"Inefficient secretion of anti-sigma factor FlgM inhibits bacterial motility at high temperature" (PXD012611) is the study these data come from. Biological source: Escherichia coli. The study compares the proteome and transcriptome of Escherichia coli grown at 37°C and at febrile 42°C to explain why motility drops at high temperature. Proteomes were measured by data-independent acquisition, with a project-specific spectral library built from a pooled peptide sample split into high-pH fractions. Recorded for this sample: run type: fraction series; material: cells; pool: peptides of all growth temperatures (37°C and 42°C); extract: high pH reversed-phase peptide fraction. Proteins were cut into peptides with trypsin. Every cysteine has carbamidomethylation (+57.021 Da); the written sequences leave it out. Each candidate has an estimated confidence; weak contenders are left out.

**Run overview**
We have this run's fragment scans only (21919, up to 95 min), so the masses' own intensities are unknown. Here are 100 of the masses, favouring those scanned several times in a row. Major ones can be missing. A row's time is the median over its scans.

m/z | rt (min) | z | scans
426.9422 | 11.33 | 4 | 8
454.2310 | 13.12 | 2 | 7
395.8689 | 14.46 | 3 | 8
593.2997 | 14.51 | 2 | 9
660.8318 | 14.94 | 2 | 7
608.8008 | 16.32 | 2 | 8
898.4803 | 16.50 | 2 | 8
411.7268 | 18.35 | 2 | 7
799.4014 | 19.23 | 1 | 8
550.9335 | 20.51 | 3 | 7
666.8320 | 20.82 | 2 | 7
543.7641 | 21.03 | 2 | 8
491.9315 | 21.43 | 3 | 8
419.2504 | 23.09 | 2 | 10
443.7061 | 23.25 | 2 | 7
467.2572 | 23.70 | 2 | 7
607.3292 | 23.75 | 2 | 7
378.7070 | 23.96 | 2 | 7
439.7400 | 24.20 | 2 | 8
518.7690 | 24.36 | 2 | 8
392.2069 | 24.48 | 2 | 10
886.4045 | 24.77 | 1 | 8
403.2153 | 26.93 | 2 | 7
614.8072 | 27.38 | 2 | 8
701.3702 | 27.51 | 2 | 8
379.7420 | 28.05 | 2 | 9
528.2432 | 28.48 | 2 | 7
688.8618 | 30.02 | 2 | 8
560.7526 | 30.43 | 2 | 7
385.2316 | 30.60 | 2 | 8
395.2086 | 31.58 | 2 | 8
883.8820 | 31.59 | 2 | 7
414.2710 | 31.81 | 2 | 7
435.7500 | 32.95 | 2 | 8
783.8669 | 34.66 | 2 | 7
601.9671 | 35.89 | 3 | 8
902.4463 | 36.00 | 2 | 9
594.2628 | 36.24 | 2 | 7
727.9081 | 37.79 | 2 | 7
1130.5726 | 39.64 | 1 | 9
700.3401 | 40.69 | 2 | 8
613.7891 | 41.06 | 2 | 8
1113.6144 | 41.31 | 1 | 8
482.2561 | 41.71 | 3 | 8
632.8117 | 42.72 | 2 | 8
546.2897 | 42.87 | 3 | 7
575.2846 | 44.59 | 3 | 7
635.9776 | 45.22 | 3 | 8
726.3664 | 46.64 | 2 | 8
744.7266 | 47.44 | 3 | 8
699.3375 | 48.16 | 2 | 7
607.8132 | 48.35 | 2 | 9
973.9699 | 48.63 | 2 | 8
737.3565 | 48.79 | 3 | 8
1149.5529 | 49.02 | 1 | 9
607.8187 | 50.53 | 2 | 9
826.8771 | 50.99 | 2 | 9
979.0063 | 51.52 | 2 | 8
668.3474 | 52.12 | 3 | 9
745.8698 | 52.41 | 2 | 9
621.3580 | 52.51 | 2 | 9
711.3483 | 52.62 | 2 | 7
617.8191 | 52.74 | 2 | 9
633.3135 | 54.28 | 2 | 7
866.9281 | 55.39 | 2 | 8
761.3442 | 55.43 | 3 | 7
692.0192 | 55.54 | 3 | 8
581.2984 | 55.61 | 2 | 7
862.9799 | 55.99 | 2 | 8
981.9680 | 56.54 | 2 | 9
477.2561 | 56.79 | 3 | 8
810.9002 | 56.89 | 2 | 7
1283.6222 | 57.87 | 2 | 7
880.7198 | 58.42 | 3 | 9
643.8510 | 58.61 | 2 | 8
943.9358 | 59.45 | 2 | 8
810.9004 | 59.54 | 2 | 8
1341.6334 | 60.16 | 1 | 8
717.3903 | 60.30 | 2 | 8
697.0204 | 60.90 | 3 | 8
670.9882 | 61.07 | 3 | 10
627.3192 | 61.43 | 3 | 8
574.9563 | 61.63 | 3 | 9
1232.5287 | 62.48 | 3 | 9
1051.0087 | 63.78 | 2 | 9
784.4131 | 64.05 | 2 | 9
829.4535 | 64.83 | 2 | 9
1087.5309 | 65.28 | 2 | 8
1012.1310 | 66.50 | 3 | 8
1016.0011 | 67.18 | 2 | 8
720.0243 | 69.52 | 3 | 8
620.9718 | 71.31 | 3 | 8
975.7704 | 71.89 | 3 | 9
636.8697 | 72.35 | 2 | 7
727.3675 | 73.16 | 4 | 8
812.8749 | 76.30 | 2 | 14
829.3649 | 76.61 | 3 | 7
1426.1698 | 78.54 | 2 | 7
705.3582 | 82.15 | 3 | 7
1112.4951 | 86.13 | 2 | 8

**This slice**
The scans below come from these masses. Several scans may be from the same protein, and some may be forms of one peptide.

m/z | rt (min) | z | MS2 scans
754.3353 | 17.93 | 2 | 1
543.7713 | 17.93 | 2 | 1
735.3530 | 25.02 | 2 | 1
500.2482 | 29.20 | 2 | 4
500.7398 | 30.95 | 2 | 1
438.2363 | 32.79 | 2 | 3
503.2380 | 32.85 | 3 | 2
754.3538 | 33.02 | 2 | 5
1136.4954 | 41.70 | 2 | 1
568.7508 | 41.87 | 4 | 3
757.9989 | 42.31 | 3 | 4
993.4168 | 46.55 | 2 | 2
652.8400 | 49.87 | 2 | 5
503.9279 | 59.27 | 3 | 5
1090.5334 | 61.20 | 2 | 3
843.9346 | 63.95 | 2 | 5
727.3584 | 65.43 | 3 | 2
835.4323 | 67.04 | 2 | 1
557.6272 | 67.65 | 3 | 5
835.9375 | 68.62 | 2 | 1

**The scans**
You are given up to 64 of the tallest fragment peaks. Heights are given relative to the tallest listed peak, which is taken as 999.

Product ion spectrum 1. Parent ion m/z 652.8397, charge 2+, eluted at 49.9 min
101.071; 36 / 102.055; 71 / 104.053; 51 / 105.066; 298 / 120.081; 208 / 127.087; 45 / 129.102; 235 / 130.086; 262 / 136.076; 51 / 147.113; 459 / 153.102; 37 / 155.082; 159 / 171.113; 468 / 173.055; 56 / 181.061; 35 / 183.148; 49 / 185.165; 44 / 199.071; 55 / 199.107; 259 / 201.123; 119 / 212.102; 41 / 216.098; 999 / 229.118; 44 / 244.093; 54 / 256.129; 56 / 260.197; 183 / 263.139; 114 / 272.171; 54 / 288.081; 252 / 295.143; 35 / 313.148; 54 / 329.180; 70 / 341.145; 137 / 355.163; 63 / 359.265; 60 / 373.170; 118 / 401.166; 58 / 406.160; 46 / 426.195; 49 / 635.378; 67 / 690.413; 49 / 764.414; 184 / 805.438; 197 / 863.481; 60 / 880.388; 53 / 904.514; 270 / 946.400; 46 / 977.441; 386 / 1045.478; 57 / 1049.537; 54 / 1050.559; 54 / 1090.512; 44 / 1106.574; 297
What each peak is:
147.113 → y1 +K
260.197 → y2 +I
359.265 → y3 +V
635.378 → y5 +FE
764.414 → y6 +E
863.481 → y7 +V
1049.537 → y9 +GE
1106.574 → y10 +G
199.107 → b2 +TP
256.129 → b3 +G
313.148 → b4 +G
946.400 → b9
1045.478 → b10 +V
129.102 → y1-18
130.086 → y1-17
295.143 → b4-18
171.113 → a2
212.102 → int. PGG
244.093 → int. GGE
341.145 → int. PGGE
406.160 → int. EFE
102.055 → imm(E)
120.081 → imm(F)
Peptide: TPGGEVEFEVIK [99%]
Source protein: Transcription elongation factor GreA (greA, P0A6W7)

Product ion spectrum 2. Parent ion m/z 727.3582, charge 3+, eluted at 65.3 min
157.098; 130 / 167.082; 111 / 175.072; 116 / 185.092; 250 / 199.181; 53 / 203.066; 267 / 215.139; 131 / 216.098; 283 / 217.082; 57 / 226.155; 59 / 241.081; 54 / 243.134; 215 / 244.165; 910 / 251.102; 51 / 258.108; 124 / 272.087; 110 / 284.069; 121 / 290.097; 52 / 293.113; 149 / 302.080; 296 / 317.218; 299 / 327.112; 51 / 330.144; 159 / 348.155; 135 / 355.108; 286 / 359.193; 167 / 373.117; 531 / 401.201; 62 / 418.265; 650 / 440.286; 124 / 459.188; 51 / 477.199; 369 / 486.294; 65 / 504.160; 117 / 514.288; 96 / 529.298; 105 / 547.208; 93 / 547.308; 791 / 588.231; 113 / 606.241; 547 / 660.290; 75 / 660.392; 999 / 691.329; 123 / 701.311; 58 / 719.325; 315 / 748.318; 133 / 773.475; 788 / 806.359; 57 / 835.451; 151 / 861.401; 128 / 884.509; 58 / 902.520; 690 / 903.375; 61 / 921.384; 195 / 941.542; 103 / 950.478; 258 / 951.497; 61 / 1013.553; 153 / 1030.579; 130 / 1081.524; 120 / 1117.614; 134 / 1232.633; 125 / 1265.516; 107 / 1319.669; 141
What each peak is:
317.218 → y3 +GIK
418.265 → y4 +T
547.308 → y5 +E
660.392 → y6 +L
773.475 → y7 +L
902.520 → y8 +E
1030.579 → y9 +Q
1117.614 → y10 +S
1232.633 → y11 +N[+0.9840]
1319.669 → y12 +S
748.318 → b7
861.401 → b8 +L
529.298 → y5-18
884.509 → y8-18
1013.553 → y9-17
272.087 → int. SN[+0.9840]S-18
290.097 → int. SN[+0.9840]S
330.144 → int. PSY-18
348.155 → int. PSY
401.201 → int. LETG
477.199 → int. PSYE
606.241 → int. PSYEE
719.325 → int. PSYEEL
Peptide: AAPSYEELSN[+0.9840]SQELLETGIK [98%]
Source protein: ATP synthase subunit beta (atpD, P0ABB6)

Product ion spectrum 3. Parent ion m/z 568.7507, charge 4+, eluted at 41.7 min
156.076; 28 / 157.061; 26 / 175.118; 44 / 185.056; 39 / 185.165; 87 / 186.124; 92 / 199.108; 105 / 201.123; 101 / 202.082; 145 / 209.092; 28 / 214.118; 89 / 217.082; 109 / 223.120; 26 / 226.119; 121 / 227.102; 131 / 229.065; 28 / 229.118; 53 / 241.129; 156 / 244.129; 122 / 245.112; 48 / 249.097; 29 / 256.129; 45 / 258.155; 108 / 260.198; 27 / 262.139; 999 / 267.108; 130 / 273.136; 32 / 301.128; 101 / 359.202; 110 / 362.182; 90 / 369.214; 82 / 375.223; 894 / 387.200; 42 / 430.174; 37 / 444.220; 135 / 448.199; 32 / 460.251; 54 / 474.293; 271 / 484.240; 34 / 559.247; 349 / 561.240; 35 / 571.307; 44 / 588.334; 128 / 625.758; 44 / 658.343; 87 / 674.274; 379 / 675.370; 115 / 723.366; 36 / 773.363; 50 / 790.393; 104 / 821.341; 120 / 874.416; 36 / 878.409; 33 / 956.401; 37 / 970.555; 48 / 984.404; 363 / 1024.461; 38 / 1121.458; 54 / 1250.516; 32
What each peak is:
262.139 → y2 +DK
375.223 → y3 +I
474.293 → y4 +V
588.334 → y5 +N
675.370 → y6 +S
790.393 → y7 +D
258.155 → b2 +TR
387.200 → b3 +E
444.220 → b4 +G
559.247 → b5 +N[+0.9840]
674.274 → b6 +D
821.341 → b7 +F
984.404 → b8 +Y
1121.458 → b9 +H
561.240 → b9(2+)
1250.516 → b10 +E
625.758 → b10(2+)
244.129 → y2-18
245.112 → y2-17
571.307 → y5-17
658.343 → y6-17
773.363 → y7-17
874.416 → y8-17
241.129 → b2-17
359.202 → a3
186.124 → int. NV-28
201.123 → int. ID-28
202.082 → int. SN
214.118 → int. NV
217.082 → int. TD
229.118 → int. ID
249.097 → int. HE-18
267.108 → int. HE
273.136 → int. YH-28
301.128 → int. YH
430.174 → int. YHE
448.199 → int. FYH
Peptide: TREGN[+0.9840]DFYHEMTDSNVIDK [99%]
Source protein: ATP synthase subunit beta (atpD, P0ABB6)

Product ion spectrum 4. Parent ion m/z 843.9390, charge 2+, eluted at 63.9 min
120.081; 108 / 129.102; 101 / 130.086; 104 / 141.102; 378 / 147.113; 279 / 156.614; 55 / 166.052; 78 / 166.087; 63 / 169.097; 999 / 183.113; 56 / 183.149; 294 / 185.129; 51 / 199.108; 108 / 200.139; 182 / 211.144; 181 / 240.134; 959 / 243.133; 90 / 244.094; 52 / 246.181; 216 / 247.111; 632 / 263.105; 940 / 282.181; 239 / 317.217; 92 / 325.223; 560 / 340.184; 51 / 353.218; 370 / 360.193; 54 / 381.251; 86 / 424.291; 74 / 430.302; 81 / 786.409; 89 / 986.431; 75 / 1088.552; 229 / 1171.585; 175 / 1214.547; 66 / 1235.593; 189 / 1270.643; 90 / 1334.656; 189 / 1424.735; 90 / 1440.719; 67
What each peak is:
147.113 → y1 +K
246.181 → y2 +V
317.217 → y3 +A
430.302 → y4 +L
1088.552 → y10
1334.656 → y12 +VM[+15.9949]
169.097 → b2 +AP
240.134 → b3 +A
353.218 → b4 +I
129.102 → y1-18
130.086 → y1-17
1171.585 → y11-64
1270.643 → y12-64
141.102 → a2
325.223 → a4
185.129 → int. AI
243.133 → int. LE
247.111 → int. VM[+15.9949]
282.181 → int. PAI
360.193 → int. IVM[+15.9949]
381.251 → int. PAIV
Peptide: APAIVM[+15.9949]DDADLELAVK [90%]
Source protein: Lactaldehyde dehydrogenase (aldA, P25553)

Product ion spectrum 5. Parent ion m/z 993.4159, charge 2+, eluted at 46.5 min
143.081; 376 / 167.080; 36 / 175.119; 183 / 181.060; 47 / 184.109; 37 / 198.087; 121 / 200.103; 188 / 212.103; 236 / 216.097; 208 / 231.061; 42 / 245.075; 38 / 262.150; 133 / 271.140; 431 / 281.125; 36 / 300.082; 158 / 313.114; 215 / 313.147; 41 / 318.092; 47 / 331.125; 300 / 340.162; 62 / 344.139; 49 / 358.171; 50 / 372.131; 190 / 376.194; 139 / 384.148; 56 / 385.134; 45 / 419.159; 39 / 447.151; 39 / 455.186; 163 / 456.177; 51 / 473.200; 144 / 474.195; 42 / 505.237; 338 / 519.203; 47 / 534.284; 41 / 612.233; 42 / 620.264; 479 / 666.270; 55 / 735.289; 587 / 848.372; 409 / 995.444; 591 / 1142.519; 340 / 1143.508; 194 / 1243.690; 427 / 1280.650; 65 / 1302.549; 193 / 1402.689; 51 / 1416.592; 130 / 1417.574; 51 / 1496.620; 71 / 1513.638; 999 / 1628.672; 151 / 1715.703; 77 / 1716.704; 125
What each peak is:
175.119 → y1 +R
262.150 → y2 +S
376.194 → y3 +N
505.237 → y4 +E
620.264 → y5 +D
735.289 → y6 +D
848.372 → y7 +I
995.444 → y8 +F
1142.519 → y9 +F
1302.549 → y10 +C
1416.592 → y11 +N
1513.638 → y12 +P
1628.672 → y13 +D
1715.703 → y14 +S
143.081 → b2 +AA
271.140 → b3 +Q
358.171 → b4 +S
473.200 → b5 +D
1496.620 → y12-17
340.162 → b4-18
455.186 → b5-18
456.177 → b5-17
184.109 → int. PN-28
198.087 → int. QS-18
200.103 → int. AQ
212.103 → int. PN
216.097 → int. QS
231.061 → int. DD
245.075 → int. DE
313.114 → int. QSD-18
331.125 → int. QSD
372.131 → int. PNC
519.203 → int. PNCF
666.270 → int. PNCFF
1716.704 → y14 13C
Peptide: AAQSDPNCFFIDDENSR [99%]
Source protein: D-serine dehydratase (dsdA, Q8XCK5)

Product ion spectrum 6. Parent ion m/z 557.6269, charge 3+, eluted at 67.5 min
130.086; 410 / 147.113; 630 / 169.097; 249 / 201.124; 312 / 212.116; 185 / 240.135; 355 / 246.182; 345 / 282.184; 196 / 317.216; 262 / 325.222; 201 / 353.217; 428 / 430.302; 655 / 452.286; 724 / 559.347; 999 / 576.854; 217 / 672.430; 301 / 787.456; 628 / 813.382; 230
Compared with scan 4, the neutral mass is about 16.00 Da lighter. Shared peaks include scan 4's b2, b3, b4, y1, y2, y3 and y4.
What each peak is:
147.113 → y1 +K
246.182 → y2 +V
317.216 → y3 +A
430.302 → y4 +L
559.347 → y5 +E
672.430 → y6 +L
787.456 → y7 +D
169.097 → b2 +AP
240.135 → b3 +A
353.217 → b4 +I
452.286 → b5 +V
813.382 → b8 +MDD
130.086 → y1-17
325.222 → a4
Peptide: APAIVMDDADLELAVK [99%]
Source protein: Lactaldehyde dehydrogenase (aldA, P25553)

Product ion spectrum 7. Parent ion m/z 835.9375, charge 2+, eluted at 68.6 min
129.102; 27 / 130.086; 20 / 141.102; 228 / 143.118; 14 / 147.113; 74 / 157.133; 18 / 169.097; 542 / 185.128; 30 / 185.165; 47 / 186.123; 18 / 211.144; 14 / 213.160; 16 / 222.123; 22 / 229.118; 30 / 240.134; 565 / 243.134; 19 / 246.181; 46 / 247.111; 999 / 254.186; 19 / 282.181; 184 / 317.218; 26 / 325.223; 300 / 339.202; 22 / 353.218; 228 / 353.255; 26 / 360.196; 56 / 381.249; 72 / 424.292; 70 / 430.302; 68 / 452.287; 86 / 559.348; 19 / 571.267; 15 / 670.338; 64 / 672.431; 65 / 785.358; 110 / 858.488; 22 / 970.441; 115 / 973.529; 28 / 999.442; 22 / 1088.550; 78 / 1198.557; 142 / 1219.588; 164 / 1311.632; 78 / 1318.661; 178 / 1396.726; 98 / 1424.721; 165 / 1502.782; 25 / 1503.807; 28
Same neutral mass as scan 6, at another charge. The peaks in common include scan 6's b4, b5, y1, y2, y3, y4, y5 and y6.
What each peak is:
147.113 → y1 +K
246.181 → y2 +V
317.218 → y3 +A
430.302 → y4 +L
559.348 → y5 +E
672.431 → y6 +L
858.488 → y8 +AD
973.529 → y9 +D
1088.550 → y10 +D
1219.588 → y11 +M
1318.661 → y12 +V
1502.782 → y14 +AI
169.097 → b2 +AP
240.134 → b3 +A
353.218 → b4 +I
452.287 → b5 +V
999.442 → b10
129.102 → y1-18
130.086 → y1-17
222.123 → b3-18
141.102 → a2
325.223 → a4
424.292 → a5
157.133 → int. AI-28
185.128 → int. AI
185.165 → int. IV-28
213.160 → int. IV
229.118 → int. DL
243.134 → int. LE
282.181 → int. PAI
381.249 → int. PAIV
Peptide: APAIVMDDADLELAVK [99%]
Source protein: Lactaldehyde dehydrogenase (aldA, P25553)

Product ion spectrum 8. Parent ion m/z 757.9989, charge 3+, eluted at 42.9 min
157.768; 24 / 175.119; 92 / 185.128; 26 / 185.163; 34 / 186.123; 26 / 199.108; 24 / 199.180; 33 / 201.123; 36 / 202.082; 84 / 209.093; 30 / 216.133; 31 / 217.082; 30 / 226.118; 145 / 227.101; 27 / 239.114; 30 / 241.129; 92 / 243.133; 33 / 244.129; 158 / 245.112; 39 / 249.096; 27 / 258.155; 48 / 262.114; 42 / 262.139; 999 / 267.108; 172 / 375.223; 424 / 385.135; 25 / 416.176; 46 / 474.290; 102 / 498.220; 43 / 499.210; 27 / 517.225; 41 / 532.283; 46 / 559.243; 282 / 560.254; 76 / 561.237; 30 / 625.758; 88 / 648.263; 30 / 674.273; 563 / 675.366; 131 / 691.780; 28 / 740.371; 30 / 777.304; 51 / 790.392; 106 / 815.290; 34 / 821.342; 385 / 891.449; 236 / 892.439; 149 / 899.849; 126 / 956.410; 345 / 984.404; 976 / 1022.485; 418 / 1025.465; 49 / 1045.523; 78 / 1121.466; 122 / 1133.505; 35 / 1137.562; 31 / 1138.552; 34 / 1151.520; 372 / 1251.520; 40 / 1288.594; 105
Same neutral mass as scan 3, in a different charge state. Shared peaks include that scan's b9, b9(2+), b10(2+), y2, y3, y4, y6 and y7.
What each peak is:
262.139 → y2 +DK
375.223 → y3 +I
474.290 → y4 +V
675.366 → y6 +SN
790.392 → y7 +D
891.449 → y8 +T
1022.485 → y9 +M
1151.520 → y10 +E
1288.594 → y11 +H
258.155 → b2 +TR
559.243 → b5 +EGN[+0.9840]
674.273 → b6 +D
821.342 → b7 +F
984.404 → b8 +Y
1121.466 → b9 +H
561.237 → b9(2+)
625.758 → b10(2+) +E
899.849 → b15(2+)
244.129 → y2-18
245.112 → y2-17
1133.505 → y10-18
241.129 → b2-17
956.410 → a8
202.082 → int. SN
217.082 → int. TD
239.114 → int. HE-28
249.096 → int. HE-18
267.108 → int. HE
416.176 → int. DSNV
Peptide: TREGN[+0.9840]DFYHEMTDSNVIDK [95%]
Source protein: ATP synthase subunit beta (atpD, P0ABB6)

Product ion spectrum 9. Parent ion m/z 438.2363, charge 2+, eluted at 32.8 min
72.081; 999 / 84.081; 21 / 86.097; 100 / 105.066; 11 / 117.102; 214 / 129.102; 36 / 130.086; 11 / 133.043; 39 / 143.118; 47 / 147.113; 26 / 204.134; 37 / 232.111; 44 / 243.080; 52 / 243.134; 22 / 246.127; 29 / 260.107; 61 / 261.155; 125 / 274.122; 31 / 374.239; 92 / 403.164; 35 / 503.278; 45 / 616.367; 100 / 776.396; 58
What each peak is:
147.113 → y1 +K
204.134 → y2 +G
261.155 → y3 +G
374.239 → y4 +L
503.278 → y5 +E
616.367 → y6 +L
776.396 → y7 +C
260.107 → b2 +VC
129.102 → y1-18
130.086 → y1-17
232.111 → a2
243.134 → int. LE
246.127 → int. CL-28
274.122 → int. CL
403.164 → int. CLE
72.081 → imm(V)
84.081 → imm(K-17)
86.097 → imm(L/I)
133.043 → imm(C(cam))
Peptide: VCLELGGK [99%]
Source protein: Lactaldehyde dehydrogenase (aldA, P25553)

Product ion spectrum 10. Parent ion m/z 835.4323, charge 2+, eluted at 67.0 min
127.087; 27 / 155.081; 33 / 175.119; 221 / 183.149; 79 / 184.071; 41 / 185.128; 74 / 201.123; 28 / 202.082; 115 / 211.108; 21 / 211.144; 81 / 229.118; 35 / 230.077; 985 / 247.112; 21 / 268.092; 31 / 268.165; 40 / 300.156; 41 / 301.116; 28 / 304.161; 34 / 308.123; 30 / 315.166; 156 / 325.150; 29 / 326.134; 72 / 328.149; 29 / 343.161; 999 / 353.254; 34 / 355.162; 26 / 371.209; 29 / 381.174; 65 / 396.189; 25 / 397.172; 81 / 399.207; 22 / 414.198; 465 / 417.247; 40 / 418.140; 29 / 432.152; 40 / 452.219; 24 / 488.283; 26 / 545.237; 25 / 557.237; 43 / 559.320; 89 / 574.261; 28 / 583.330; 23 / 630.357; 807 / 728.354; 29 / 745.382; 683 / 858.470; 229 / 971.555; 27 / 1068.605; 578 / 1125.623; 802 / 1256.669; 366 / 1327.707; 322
What each peak is:
175.119 → y1 +R
304.161 → y2 +E
417.247 → y3 +L
488.283 → y4 +A
559.320 → y5 +A
630.357 → y6 +A
745.382 → y7 +N[+0.9840]
858.470 → y8 +I
971.555 → y9 +L
1068.605 → y10 +P
1125.623 → y11 +G
1256.669 → y12 +M
1327.707 → y13 +A
230.077 → b2 +ND
343.161 → b3 +I
414.198 → b4 +A
545.237 → b5 +M
728.354 → y7-17
325.150 → b3-18
326.134 → b3-17
396.189 → b4-18
397.172 → b4-17
202.082 → a2
315.166 → a3
127.087 → int. GP-28
155.081 → int. GP
183.149 → int. PL-28
185.128 → int. IA
201.123 → int. DI-28
211.144 → int. PL
229.118 → int. DI
268.165 → int. GPL
300.156 → int. DIA
399.207 → int. MGPL
Peptide: NDIAMGPLIN[+0.9840]AAALER [99%]
Source protein: Lactaldehyde dehydrogenase (aldA, P25553)

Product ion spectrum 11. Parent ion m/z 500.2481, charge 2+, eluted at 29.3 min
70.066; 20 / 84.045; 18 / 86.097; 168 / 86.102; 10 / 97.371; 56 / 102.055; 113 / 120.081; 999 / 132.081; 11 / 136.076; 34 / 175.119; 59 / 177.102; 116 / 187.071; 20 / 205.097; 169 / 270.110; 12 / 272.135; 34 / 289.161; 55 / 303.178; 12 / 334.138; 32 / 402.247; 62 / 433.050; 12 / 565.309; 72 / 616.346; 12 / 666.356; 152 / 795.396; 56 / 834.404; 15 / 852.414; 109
What each peak is:
175.119 → y1 +R
289.161 → y2 +N
402.247 → y3 +I
565.309 → y4 +Y
666.356 → y5 +T
795.396 → y6 +E
852.414 → y7 +G
205.097 → b2 +FG
334.138 → b3 +E
272.135 → y2-17
834.404 → y7-18
177.102 → a2
187.071 → int. GE
84.045 → imm(E-18)
86.097 → imm(L/I)
102.055 → imm(E)
120.081 → imm(F)
136.076 → imm(Y)
Peptide: FGETYINR [99%]
Source protein: Lactaldehyde dehydrogenase (aldA, P25553)

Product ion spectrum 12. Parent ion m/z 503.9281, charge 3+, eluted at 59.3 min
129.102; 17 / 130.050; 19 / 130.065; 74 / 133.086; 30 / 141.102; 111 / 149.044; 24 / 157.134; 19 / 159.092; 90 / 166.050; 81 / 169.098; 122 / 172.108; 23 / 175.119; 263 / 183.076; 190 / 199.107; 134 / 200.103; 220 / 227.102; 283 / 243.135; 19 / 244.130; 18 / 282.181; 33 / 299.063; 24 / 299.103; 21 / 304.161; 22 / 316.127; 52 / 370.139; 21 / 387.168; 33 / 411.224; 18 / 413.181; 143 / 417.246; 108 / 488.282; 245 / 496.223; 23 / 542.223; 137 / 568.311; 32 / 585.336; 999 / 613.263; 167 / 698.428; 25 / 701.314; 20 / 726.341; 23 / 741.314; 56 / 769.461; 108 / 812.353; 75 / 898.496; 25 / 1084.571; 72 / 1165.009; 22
What each peak is:
175.119 → y1 +R
304.161 → y2 +E
417.246 → y3 +I
488.282 → y4 +A
585.336 → y5 +P
698.428 → y6 +L
769.461 → y7 +A
898.496 → y8 +E
1084.571 → y9 +W
200.103 → b2 +AQ
741.314 → b6
812.353 → b7 +A
568.311 → y5-17
183.076 → b2-17
172.108 → a2
141.102 → int. PA-28
169.098 → int. PA
199.107 → int. PE-28
227.102 → int. PE
243.135 → int. IE
282.181 → int. ALP
316.127 → int. EW
387.168 → int. WEA
411.224 → int. EALP
413.181 → int. PEW
542.223 → int. PEWE
613.263 → int. PEWEA
726.341 → int. PEWEAL
159.092 → imm(W)
Peptide: AQPEWEALPAIER [99%]
Source protein: Lactaldehyde dehydrogenase (aldA, P25553)

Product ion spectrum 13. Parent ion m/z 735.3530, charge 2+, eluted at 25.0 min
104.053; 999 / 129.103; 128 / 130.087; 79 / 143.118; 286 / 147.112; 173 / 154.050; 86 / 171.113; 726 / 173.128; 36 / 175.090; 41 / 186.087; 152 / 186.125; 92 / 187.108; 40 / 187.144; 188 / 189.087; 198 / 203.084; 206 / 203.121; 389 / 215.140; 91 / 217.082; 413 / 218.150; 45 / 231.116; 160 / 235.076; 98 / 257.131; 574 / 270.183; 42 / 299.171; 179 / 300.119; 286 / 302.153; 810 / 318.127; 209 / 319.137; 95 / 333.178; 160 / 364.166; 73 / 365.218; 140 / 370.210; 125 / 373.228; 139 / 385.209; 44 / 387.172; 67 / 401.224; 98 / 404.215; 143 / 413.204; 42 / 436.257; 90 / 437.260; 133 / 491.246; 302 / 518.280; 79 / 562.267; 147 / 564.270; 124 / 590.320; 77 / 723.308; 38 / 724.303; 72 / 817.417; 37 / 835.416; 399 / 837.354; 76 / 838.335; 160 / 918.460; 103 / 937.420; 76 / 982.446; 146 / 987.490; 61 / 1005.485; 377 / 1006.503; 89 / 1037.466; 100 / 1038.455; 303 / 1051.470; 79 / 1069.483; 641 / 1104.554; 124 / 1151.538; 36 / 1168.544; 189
What each peak is:
147.112 → y1 +K
333.178 → y3 +GE
404.215 → y4 +A
491.246 → y5 +S
590.320 → y6 +V
835.416 → y9 +TGS
982.446 → y10 +M[+15.9949]
1069.483 → y11 +S
1168.544 → y12 +V
171.113 → b2 +VA
302.153 → b3 +M
401.224 → b4 +V
129.103 → y1-18
130.087 → y1-17
817.417 → y9-18
1005.485 → y11-64
1051.470 → y11-18
1104.554 → y12-64
1151.538 → y12-17
143.118 → a2
373.228 → a4
175.090 → int. AM-28
187.108 → int. VS
203.084 → int. AM
203.121 → int. MV-28
231.116 → int. MV
235.076 → int. SM[+15.9949]
104.053 → imm(M)
Peptide: VAMVSM[+15.9949]TGSVSAGEK [99%]
Source protein: Lactaldehyde dehydrogenase (aldA, P25553)

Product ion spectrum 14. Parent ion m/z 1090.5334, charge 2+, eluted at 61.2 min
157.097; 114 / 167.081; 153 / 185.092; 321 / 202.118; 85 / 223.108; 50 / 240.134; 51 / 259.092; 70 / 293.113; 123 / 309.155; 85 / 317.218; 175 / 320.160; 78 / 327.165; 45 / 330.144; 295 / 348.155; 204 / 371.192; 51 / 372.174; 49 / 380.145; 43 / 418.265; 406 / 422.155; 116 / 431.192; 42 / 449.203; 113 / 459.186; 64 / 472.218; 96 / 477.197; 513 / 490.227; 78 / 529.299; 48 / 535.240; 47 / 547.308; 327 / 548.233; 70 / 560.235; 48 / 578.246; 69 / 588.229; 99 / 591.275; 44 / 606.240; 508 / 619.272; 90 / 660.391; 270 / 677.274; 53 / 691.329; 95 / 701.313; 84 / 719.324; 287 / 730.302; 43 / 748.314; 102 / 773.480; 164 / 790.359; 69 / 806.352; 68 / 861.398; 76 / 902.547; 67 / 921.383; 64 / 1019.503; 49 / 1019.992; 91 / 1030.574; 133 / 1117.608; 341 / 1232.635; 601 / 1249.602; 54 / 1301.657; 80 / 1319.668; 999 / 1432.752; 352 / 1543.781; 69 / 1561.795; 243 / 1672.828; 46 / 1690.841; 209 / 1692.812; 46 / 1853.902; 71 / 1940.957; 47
The same neutral mass as scan 2, in a different charge state, but 4 min earlier. Shared peaks include that scan's y4, y5, y6, y7, y9, y10, y11 and y12.
What each peak is:
317.218 → y3 +GIK
418.265 → y4 +T
547.308 → y5 +E
660.391 → y6 +L
773.480 → y7 +L
1030.574 → y9 +QE
1117.608 → y10 +S
1232.635 → y11 +N[+0.9840]
1319.668 → y12 +S
1432.752 → y13 +L
1561.795 → y14 +E
1690.841 → y15 +E
1853.902 → y16 +Y
1019.503 → y18(2+) +PS
240.134 → b3 +AAP
327.165 → b4 +S
490.227 → b5 +Y
619.272 → b6 +E
748.314 → b7 +E
861.398 → b8 +L
529.299 → y5-18
1301.657 → y12-18
1543.781 → y14-18
1672.828 → y15-18
309.155 → b4-18
472.218 → b5-18
730.302 → b7-18
591.275 → a6
157.097 → int. PS-28
167.081 → int. PS-18
185.092 → int. PS
259.092 → int. EE
293.113 → int. YE
330.144 → int. PSY-18
348.155 → int. PSY
371.192 → int. QEL
372.174 → int. EEL
380.145 → int. SYE
422.155 → int. YEE
477.197 → int. PSYE
535.240 → int. YEEL
606.240 → int. PSYEE
719.324 → int. PSYEEL
Peptide: AAPSYEELSN[+0.9840]SQELLETGIK [99%]
Source protein: ATP synthase subunit beta (atpD, P0ABB6)

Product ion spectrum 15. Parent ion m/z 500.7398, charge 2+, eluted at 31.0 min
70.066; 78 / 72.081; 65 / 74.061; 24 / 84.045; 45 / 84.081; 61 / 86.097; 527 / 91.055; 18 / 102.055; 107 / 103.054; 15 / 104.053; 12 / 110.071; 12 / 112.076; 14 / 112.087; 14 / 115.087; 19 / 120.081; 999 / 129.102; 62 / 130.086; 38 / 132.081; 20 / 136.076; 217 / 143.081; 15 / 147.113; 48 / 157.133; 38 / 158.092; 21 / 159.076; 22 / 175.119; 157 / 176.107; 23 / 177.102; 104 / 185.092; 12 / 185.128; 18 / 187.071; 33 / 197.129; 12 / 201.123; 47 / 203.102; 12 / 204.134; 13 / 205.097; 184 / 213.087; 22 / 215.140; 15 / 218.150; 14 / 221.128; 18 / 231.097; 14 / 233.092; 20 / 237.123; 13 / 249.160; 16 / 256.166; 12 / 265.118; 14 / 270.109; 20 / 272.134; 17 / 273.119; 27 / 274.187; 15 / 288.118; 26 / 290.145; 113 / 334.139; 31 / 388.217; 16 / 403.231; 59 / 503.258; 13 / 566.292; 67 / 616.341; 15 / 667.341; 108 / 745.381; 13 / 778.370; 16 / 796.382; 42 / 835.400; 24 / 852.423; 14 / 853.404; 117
Relative to scan 11, this peptide measures about 0.98 Da heavier. Shared peaks include scan 11's b2, b3 and y1. Moved by the same mass: that scan's y2 to 290.145, y3 to 403.231, y4 to 566.292, y5 to 667.341, y6 to 796.382.
What each peak is:
175.119 → y1 +R
290.145 → y2 +N[+0.9840]
403.231 → y3 +I
566.292 → y4 +Y
667.341 → y5 +T
796.382 → y6 +E
853.404 → y7 +G
205.097 → b2 +FG
334.139 → b3 +E
158.092 → y1-17
272.134 → y2-18
273.119 → y2-17
778.370 → y6-18
835.400 → y7-18
177.102 → a2
159.076 → int. GE-28
187.071 → int. GE
203.102 → int. ET-28
213.087 → int. ET-18
231.097 → int. ET
237.123 → int. TY-28
265.118 → int. TY
270.109 → int. GET-18
288.118 → int. GET
74.061 → imm(T)
84.045 → imm(E-18)
86.097 → imm(L/I)
102.055 → imm(E)
112.087 → imm(R-17)
120.081 → imm(F)
136.076 → imm(Y)
Peptide: FGETYIN[+0.9840]R [99%]
Source protein: Lactaldehyde dehydrogenase (aldA, P25553)

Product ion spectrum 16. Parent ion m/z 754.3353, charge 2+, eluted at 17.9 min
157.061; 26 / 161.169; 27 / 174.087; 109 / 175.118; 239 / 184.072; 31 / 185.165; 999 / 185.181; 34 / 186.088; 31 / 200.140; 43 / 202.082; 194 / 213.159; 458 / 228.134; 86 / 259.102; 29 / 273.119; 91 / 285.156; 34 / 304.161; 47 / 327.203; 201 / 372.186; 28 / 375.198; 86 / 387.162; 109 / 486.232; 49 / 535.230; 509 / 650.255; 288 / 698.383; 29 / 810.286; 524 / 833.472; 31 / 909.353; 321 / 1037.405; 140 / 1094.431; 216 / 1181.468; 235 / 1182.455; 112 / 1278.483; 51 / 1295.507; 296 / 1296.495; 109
What each peak is:
175.118 → y1 +R
304.161 → y2 +E
375.198 → y3 +A
535.230 → y4 +C
650.255 → y5 +N[+0.9840]
810.286 → y6 +C
909.353 → y7 +V
1037.405 → y8 +Q
1094.431 → y9 +G
1181.468 → y10 +S
1295.507 → y11 +N
213.159 → b2 +VI
327.203 → b3 +N
698.383 → b7
1278.483 → y11-17
185.165 → a2
174.087 → int. NS-28
184.072 → int. NS-18
186.088 → int. GQ
200.140 → int. IN-28
202.082 → int. NS
228.134 → int. IN
259.102 → int. NSG
273.119 → int. SGQ
285.156 → int. GQV
372.186 → int. INSG
387.162 → int. NSGQ
Peptide: VINSGQVCN[+0.9840]CAER [99%]
Source protein: Lactaldehyde dehydrogenase (aldA, P25553)

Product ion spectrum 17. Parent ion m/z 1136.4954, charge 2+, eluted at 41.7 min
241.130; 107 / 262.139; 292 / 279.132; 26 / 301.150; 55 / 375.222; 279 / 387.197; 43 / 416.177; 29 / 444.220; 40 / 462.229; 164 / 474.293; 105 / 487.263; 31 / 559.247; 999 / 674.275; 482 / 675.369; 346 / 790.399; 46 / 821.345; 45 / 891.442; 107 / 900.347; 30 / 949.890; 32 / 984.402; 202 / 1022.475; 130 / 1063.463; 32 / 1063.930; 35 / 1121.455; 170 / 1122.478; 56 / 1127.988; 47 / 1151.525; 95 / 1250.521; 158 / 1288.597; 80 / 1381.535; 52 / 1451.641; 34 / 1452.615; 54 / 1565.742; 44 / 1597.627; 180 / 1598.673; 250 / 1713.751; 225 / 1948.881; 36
Same neutral mass as scan 8, in a different charge state. The peaks in common include that scan's y3, y4, y6, y7, y8, y9, y10 and y11.
What each peak is:
262.139 → y2 +DK
375.222 → y3 +I
474.293 → y4 +V
675.369 → y6 +SN
790.399 → y7 +D
891.442 → y8 +T
1022.475 → y9 +M
1151.525 → y10 +E
1288.597 → y11 +H
1451.641 → y12 +Y
1713.751 → y14 +DF
387.197 → b3 +TRE
444.220 → b4 +G
559.247 → b5 +N[+0.9840]
674.275 → b6 +D
821.345 → b7 +F
984.402 → b8 +Y
1121.455 → b9 +H
1250.521 → b10 +E
1381.535 → b11 +M
1597.627 → b13 +TD
241.130 → b2-17
1127.988 → parent-17(2+)
301.150 → int. SNV
416.177 → int. DSNV
Peptide: TREGN[+0.9840]DFYHEMTDSNVIDK [99%]
Source protein: ATP synthase subunit beta (atpD, P0ABB6)

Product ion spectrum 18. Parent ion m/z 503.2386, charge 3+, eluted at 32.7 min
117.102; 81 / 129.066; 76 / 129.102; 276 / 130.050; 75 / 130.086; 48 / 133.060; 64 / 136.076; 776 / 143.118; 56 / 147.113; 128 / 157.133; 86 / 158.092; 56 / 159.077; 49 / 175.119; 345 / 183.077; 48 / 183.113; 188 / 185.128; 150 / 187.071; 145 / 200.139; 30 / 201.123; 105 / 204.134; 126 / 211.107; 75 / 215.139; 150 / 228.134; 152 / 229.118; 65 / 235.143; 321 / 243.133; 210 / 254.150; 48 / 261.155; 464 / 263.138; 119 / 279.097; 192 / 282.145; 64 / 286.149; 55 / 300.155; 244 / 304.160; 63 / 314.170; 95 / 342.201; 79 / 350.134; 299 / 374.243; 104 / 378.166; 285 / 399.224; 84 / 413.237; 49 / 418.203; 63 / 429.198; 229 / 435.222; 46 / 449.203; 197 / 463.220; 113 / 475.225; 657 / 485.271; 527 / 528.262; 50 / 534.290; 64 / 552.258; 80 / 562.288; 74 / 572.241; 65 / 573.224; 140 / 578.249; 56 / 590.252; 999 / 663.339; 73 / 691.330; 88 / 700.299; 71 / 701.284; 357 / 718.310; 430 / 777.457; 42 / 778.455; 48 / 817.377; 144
What each peak is:
175.119 → y1 +R
304.160 → y2 +E
418.203 → y3 +N
475.225 → y4 +G
590.252 → y5 +N[+0.9840]
718.310 → y6 +Q
817.377 → y7 +V
263.138 → b2 +VY
378.166 → b3 +D
449.203 → b4 +A
562.288 → b5 +L
691.330 → b6 +E
158.092 → y1-17
286.149 → y2-18
572.241 → y5-18
573.224 → y5-17
700.299 → y6-18
701.284 → y6-17
235.143 → a2
534.290 → a5
157.133 → int. AL-28
159.077 → int. DA-28
185.128 → int. AL
187.071 → int. DA
200.139 → int. VQ-28
201.123 → int. EV-28
211.107 → int. EV-18
215.139 → int. LE-28
228.134 → int. VQ
229.118 → int. EV
243.133 → int. LE
279.097 → int. YD
300.155 → int. DAL
314.170 → int. ALE
342.201 → int. LEV
350.134 → int. YDA
413.237 → int. ALEV
429.198 → int. DALE
463.220 → int. YDAL
136.076 → imm(Y)
Peptide: VYDALEVQN[+0.9840]GNER [99%]
Source protein: ATP synthase subunit beta (atpD, P0ABB6)

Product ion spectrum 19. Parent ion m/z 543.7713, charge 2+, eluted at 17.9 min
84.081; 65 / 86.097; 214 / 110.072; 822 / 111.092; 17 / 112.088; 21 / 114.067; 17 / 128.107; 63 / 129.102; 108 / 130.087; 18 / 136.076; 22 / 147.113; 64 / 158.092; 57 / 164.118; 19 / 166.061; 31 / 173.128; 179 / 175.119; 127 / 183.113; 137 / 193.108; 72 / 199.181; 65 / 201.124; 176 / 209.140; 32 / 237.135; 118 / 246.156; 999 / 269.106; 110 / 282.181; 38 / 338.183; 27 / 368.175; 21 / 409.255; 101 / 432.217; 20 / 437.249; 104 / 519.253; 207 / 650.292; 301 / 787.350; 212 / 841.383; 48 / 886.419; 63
What each peak is:
175.119 → y1 +R
246.156 → y2 +A
432.217 → y4 +AD
519.253 → y5 +S
650.292 → y6 +M
787.350 → y7 +H
886.419 → y8 +V
201.124 → b2 +VT
437.249 → b4 +VH
841.383 → b8
158.092 → y1-17
183.113 → b2-18
282.181 → b3-18
173.128 → a2
409.255 → a4
209.140 → int. VH-28
237.135 → int. VH
269.106 → int. HM
338.183 → int. TVH
368.175 → int. VHM
110.072 → imm(H)
112.088 → imm(R-17)
Peptide: VTVHMSADAR [99%]
Source protein: D-serine dehydratase (dsdA, Q8XCK5)

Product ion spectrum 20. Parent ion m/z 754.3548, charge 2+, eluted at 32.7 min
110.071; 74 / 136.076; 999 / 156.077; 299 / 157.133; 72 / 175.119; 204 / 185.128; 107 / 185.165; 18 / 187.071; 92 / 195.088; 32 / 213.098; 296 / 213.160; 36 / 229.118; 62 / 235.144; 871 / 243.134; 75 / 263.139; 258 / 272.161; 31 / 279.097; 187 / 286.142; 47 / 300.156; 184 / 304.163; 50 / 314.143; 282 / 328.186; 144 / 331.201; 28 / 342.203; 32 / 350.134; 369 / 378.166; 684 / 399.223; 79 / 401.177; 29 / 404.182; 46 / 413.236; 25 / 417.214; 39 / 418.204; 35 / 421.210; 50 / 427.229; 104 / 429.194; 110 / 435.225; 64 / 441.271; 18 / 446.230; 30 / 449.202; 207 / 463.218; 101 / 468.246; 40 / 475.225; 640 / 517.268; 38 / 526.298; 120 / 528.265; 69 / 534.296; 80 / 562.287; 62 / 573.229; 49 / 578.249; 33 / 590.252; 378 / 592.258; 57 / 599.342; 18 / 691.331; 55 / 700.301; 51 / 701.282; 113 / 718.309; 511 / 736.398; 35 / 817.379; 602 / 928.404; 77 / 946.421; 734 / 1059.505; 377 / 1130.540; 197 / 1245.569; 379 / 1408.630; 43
Same neutral mass as scan 18, in a different charge state and at about the same time. Shared peaks include scan 18's b6, y1, y2, y3, y4, y5, y6 and y7.
What each peak is:
175.119 → y1 +R
304.163 → y2 +E
418.204 → y3 +N
475.225 → y4 +G
590.252 → y5 +N[+0.9840]
718.309 → y6 +Q
817.379 → y7 +V
946.421 → y8 +E
1059.505 → y9 +L
1130.540 → y10 +A
1245.569 → y11 +D
1408.630 → y12 +Y
263.139 → b2 +VY
378.166 → b3 +D
449.202 → b4 +A
562.287 → b5 +L
691.331 → b6 +E
401.177 → y3-17
573.229 → y5-17
700.301 → y6-18
701.282 → y6-17
928.404 → y8-18
235.144 → a2
421.210 → a4
157.133 → int. AL-28
185.128 → int. AL
187.071 → int. DA
229.118 → int. EV
243.134 → int. LE
279.097 → int. YD
300.156 → int. DAL
342.203 → int. LEV
350.134 → int. YDA
413.236 → int. ALEV
463.218 → int. YDAL
136.076 → imm(Y)
Peptide: VYDALEVQN[+0.9840]GNER [99%]
Source protein: ATP synthase subunit beta (atpD, P0ABB6)

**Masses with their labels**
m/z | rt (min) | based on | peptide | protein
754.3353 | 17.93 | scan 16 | VINSGQVCN[+0.9840]CAER | aldA
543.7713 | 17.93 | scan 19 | VTVHMSADAR | dsdA
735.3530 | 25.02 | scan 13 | VAMVSM[+15.9949]TGSVSAGEK | aldA
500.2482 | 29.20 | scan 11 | FGETYINR | aldA
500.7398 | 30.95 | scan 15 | FGETYIN[+0.9840]R | aldA
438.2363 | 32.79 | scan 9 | VCLELGGK | aldA
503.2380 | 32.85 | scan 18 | VYDALEVQN[+0.9840]GNER | atpD
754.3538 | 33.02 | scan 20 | VYDALEVQN[+0.9840]GNER | atpD
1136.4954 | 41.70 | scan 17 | TREGN[+0.9840]DFYHEMTDSNVIDK | atpD
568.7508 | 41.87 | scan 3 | TREGN[+0.9840]DFYHEMTDSNVIDK | atpD
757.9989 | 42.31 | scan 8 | TREGN[+0.9840]DFYHEMTDSNVIDK | atpD
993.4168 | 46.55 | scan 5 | AAQSDPNCFFIDDENSR | dsdA
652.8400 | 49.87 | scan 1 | TPGGEVEFEVIK | greA
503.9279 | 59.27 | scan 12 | AQPEWEALPAIER | aldA
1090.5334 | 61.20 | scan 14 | AAPSYEELSN[+0.9840]SQELLETGIK | atpD
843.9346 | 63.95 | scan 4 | APAIVM[+15.9949]DDADLELAVK | aldA
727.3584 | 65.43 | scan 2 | AAPSYEELSN[+0.9840]SQELLETGIK | atpD
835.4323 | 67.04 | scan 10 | NDIAMGPLIN[+0.9840]AAALER | aldA
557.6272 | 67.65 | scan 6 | APAIVMDDADLELAVK | aldA
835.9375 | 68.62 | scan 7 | APAIVMDDADLELAVK | aldA

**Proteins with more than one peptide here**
- Scans 2, 3, 8, 14, 17, 18 and 20: 3 peptides of ATP synthase subunit beta (atpD, P0ABB6). These scans cover residues 26-38, 113-132 and 184-202 of its 460 residues.
- Scans 4, 6, 7, 9, 10, 11, 12, 13, 15 and 16: 7 peptides of Lactaldehyde dehydrogenase (aldA, P25553). These scans cover residues 56-68, 222-236, 248-271, 278-290, 321-336 and 432-439 of its 479 residues.
- Scans 5 and 19: 2 peptides of D-serine dehydratase (dsdA, Q8XCK5). These scans cover residues 186-195 and 226-242 of its 442 residues.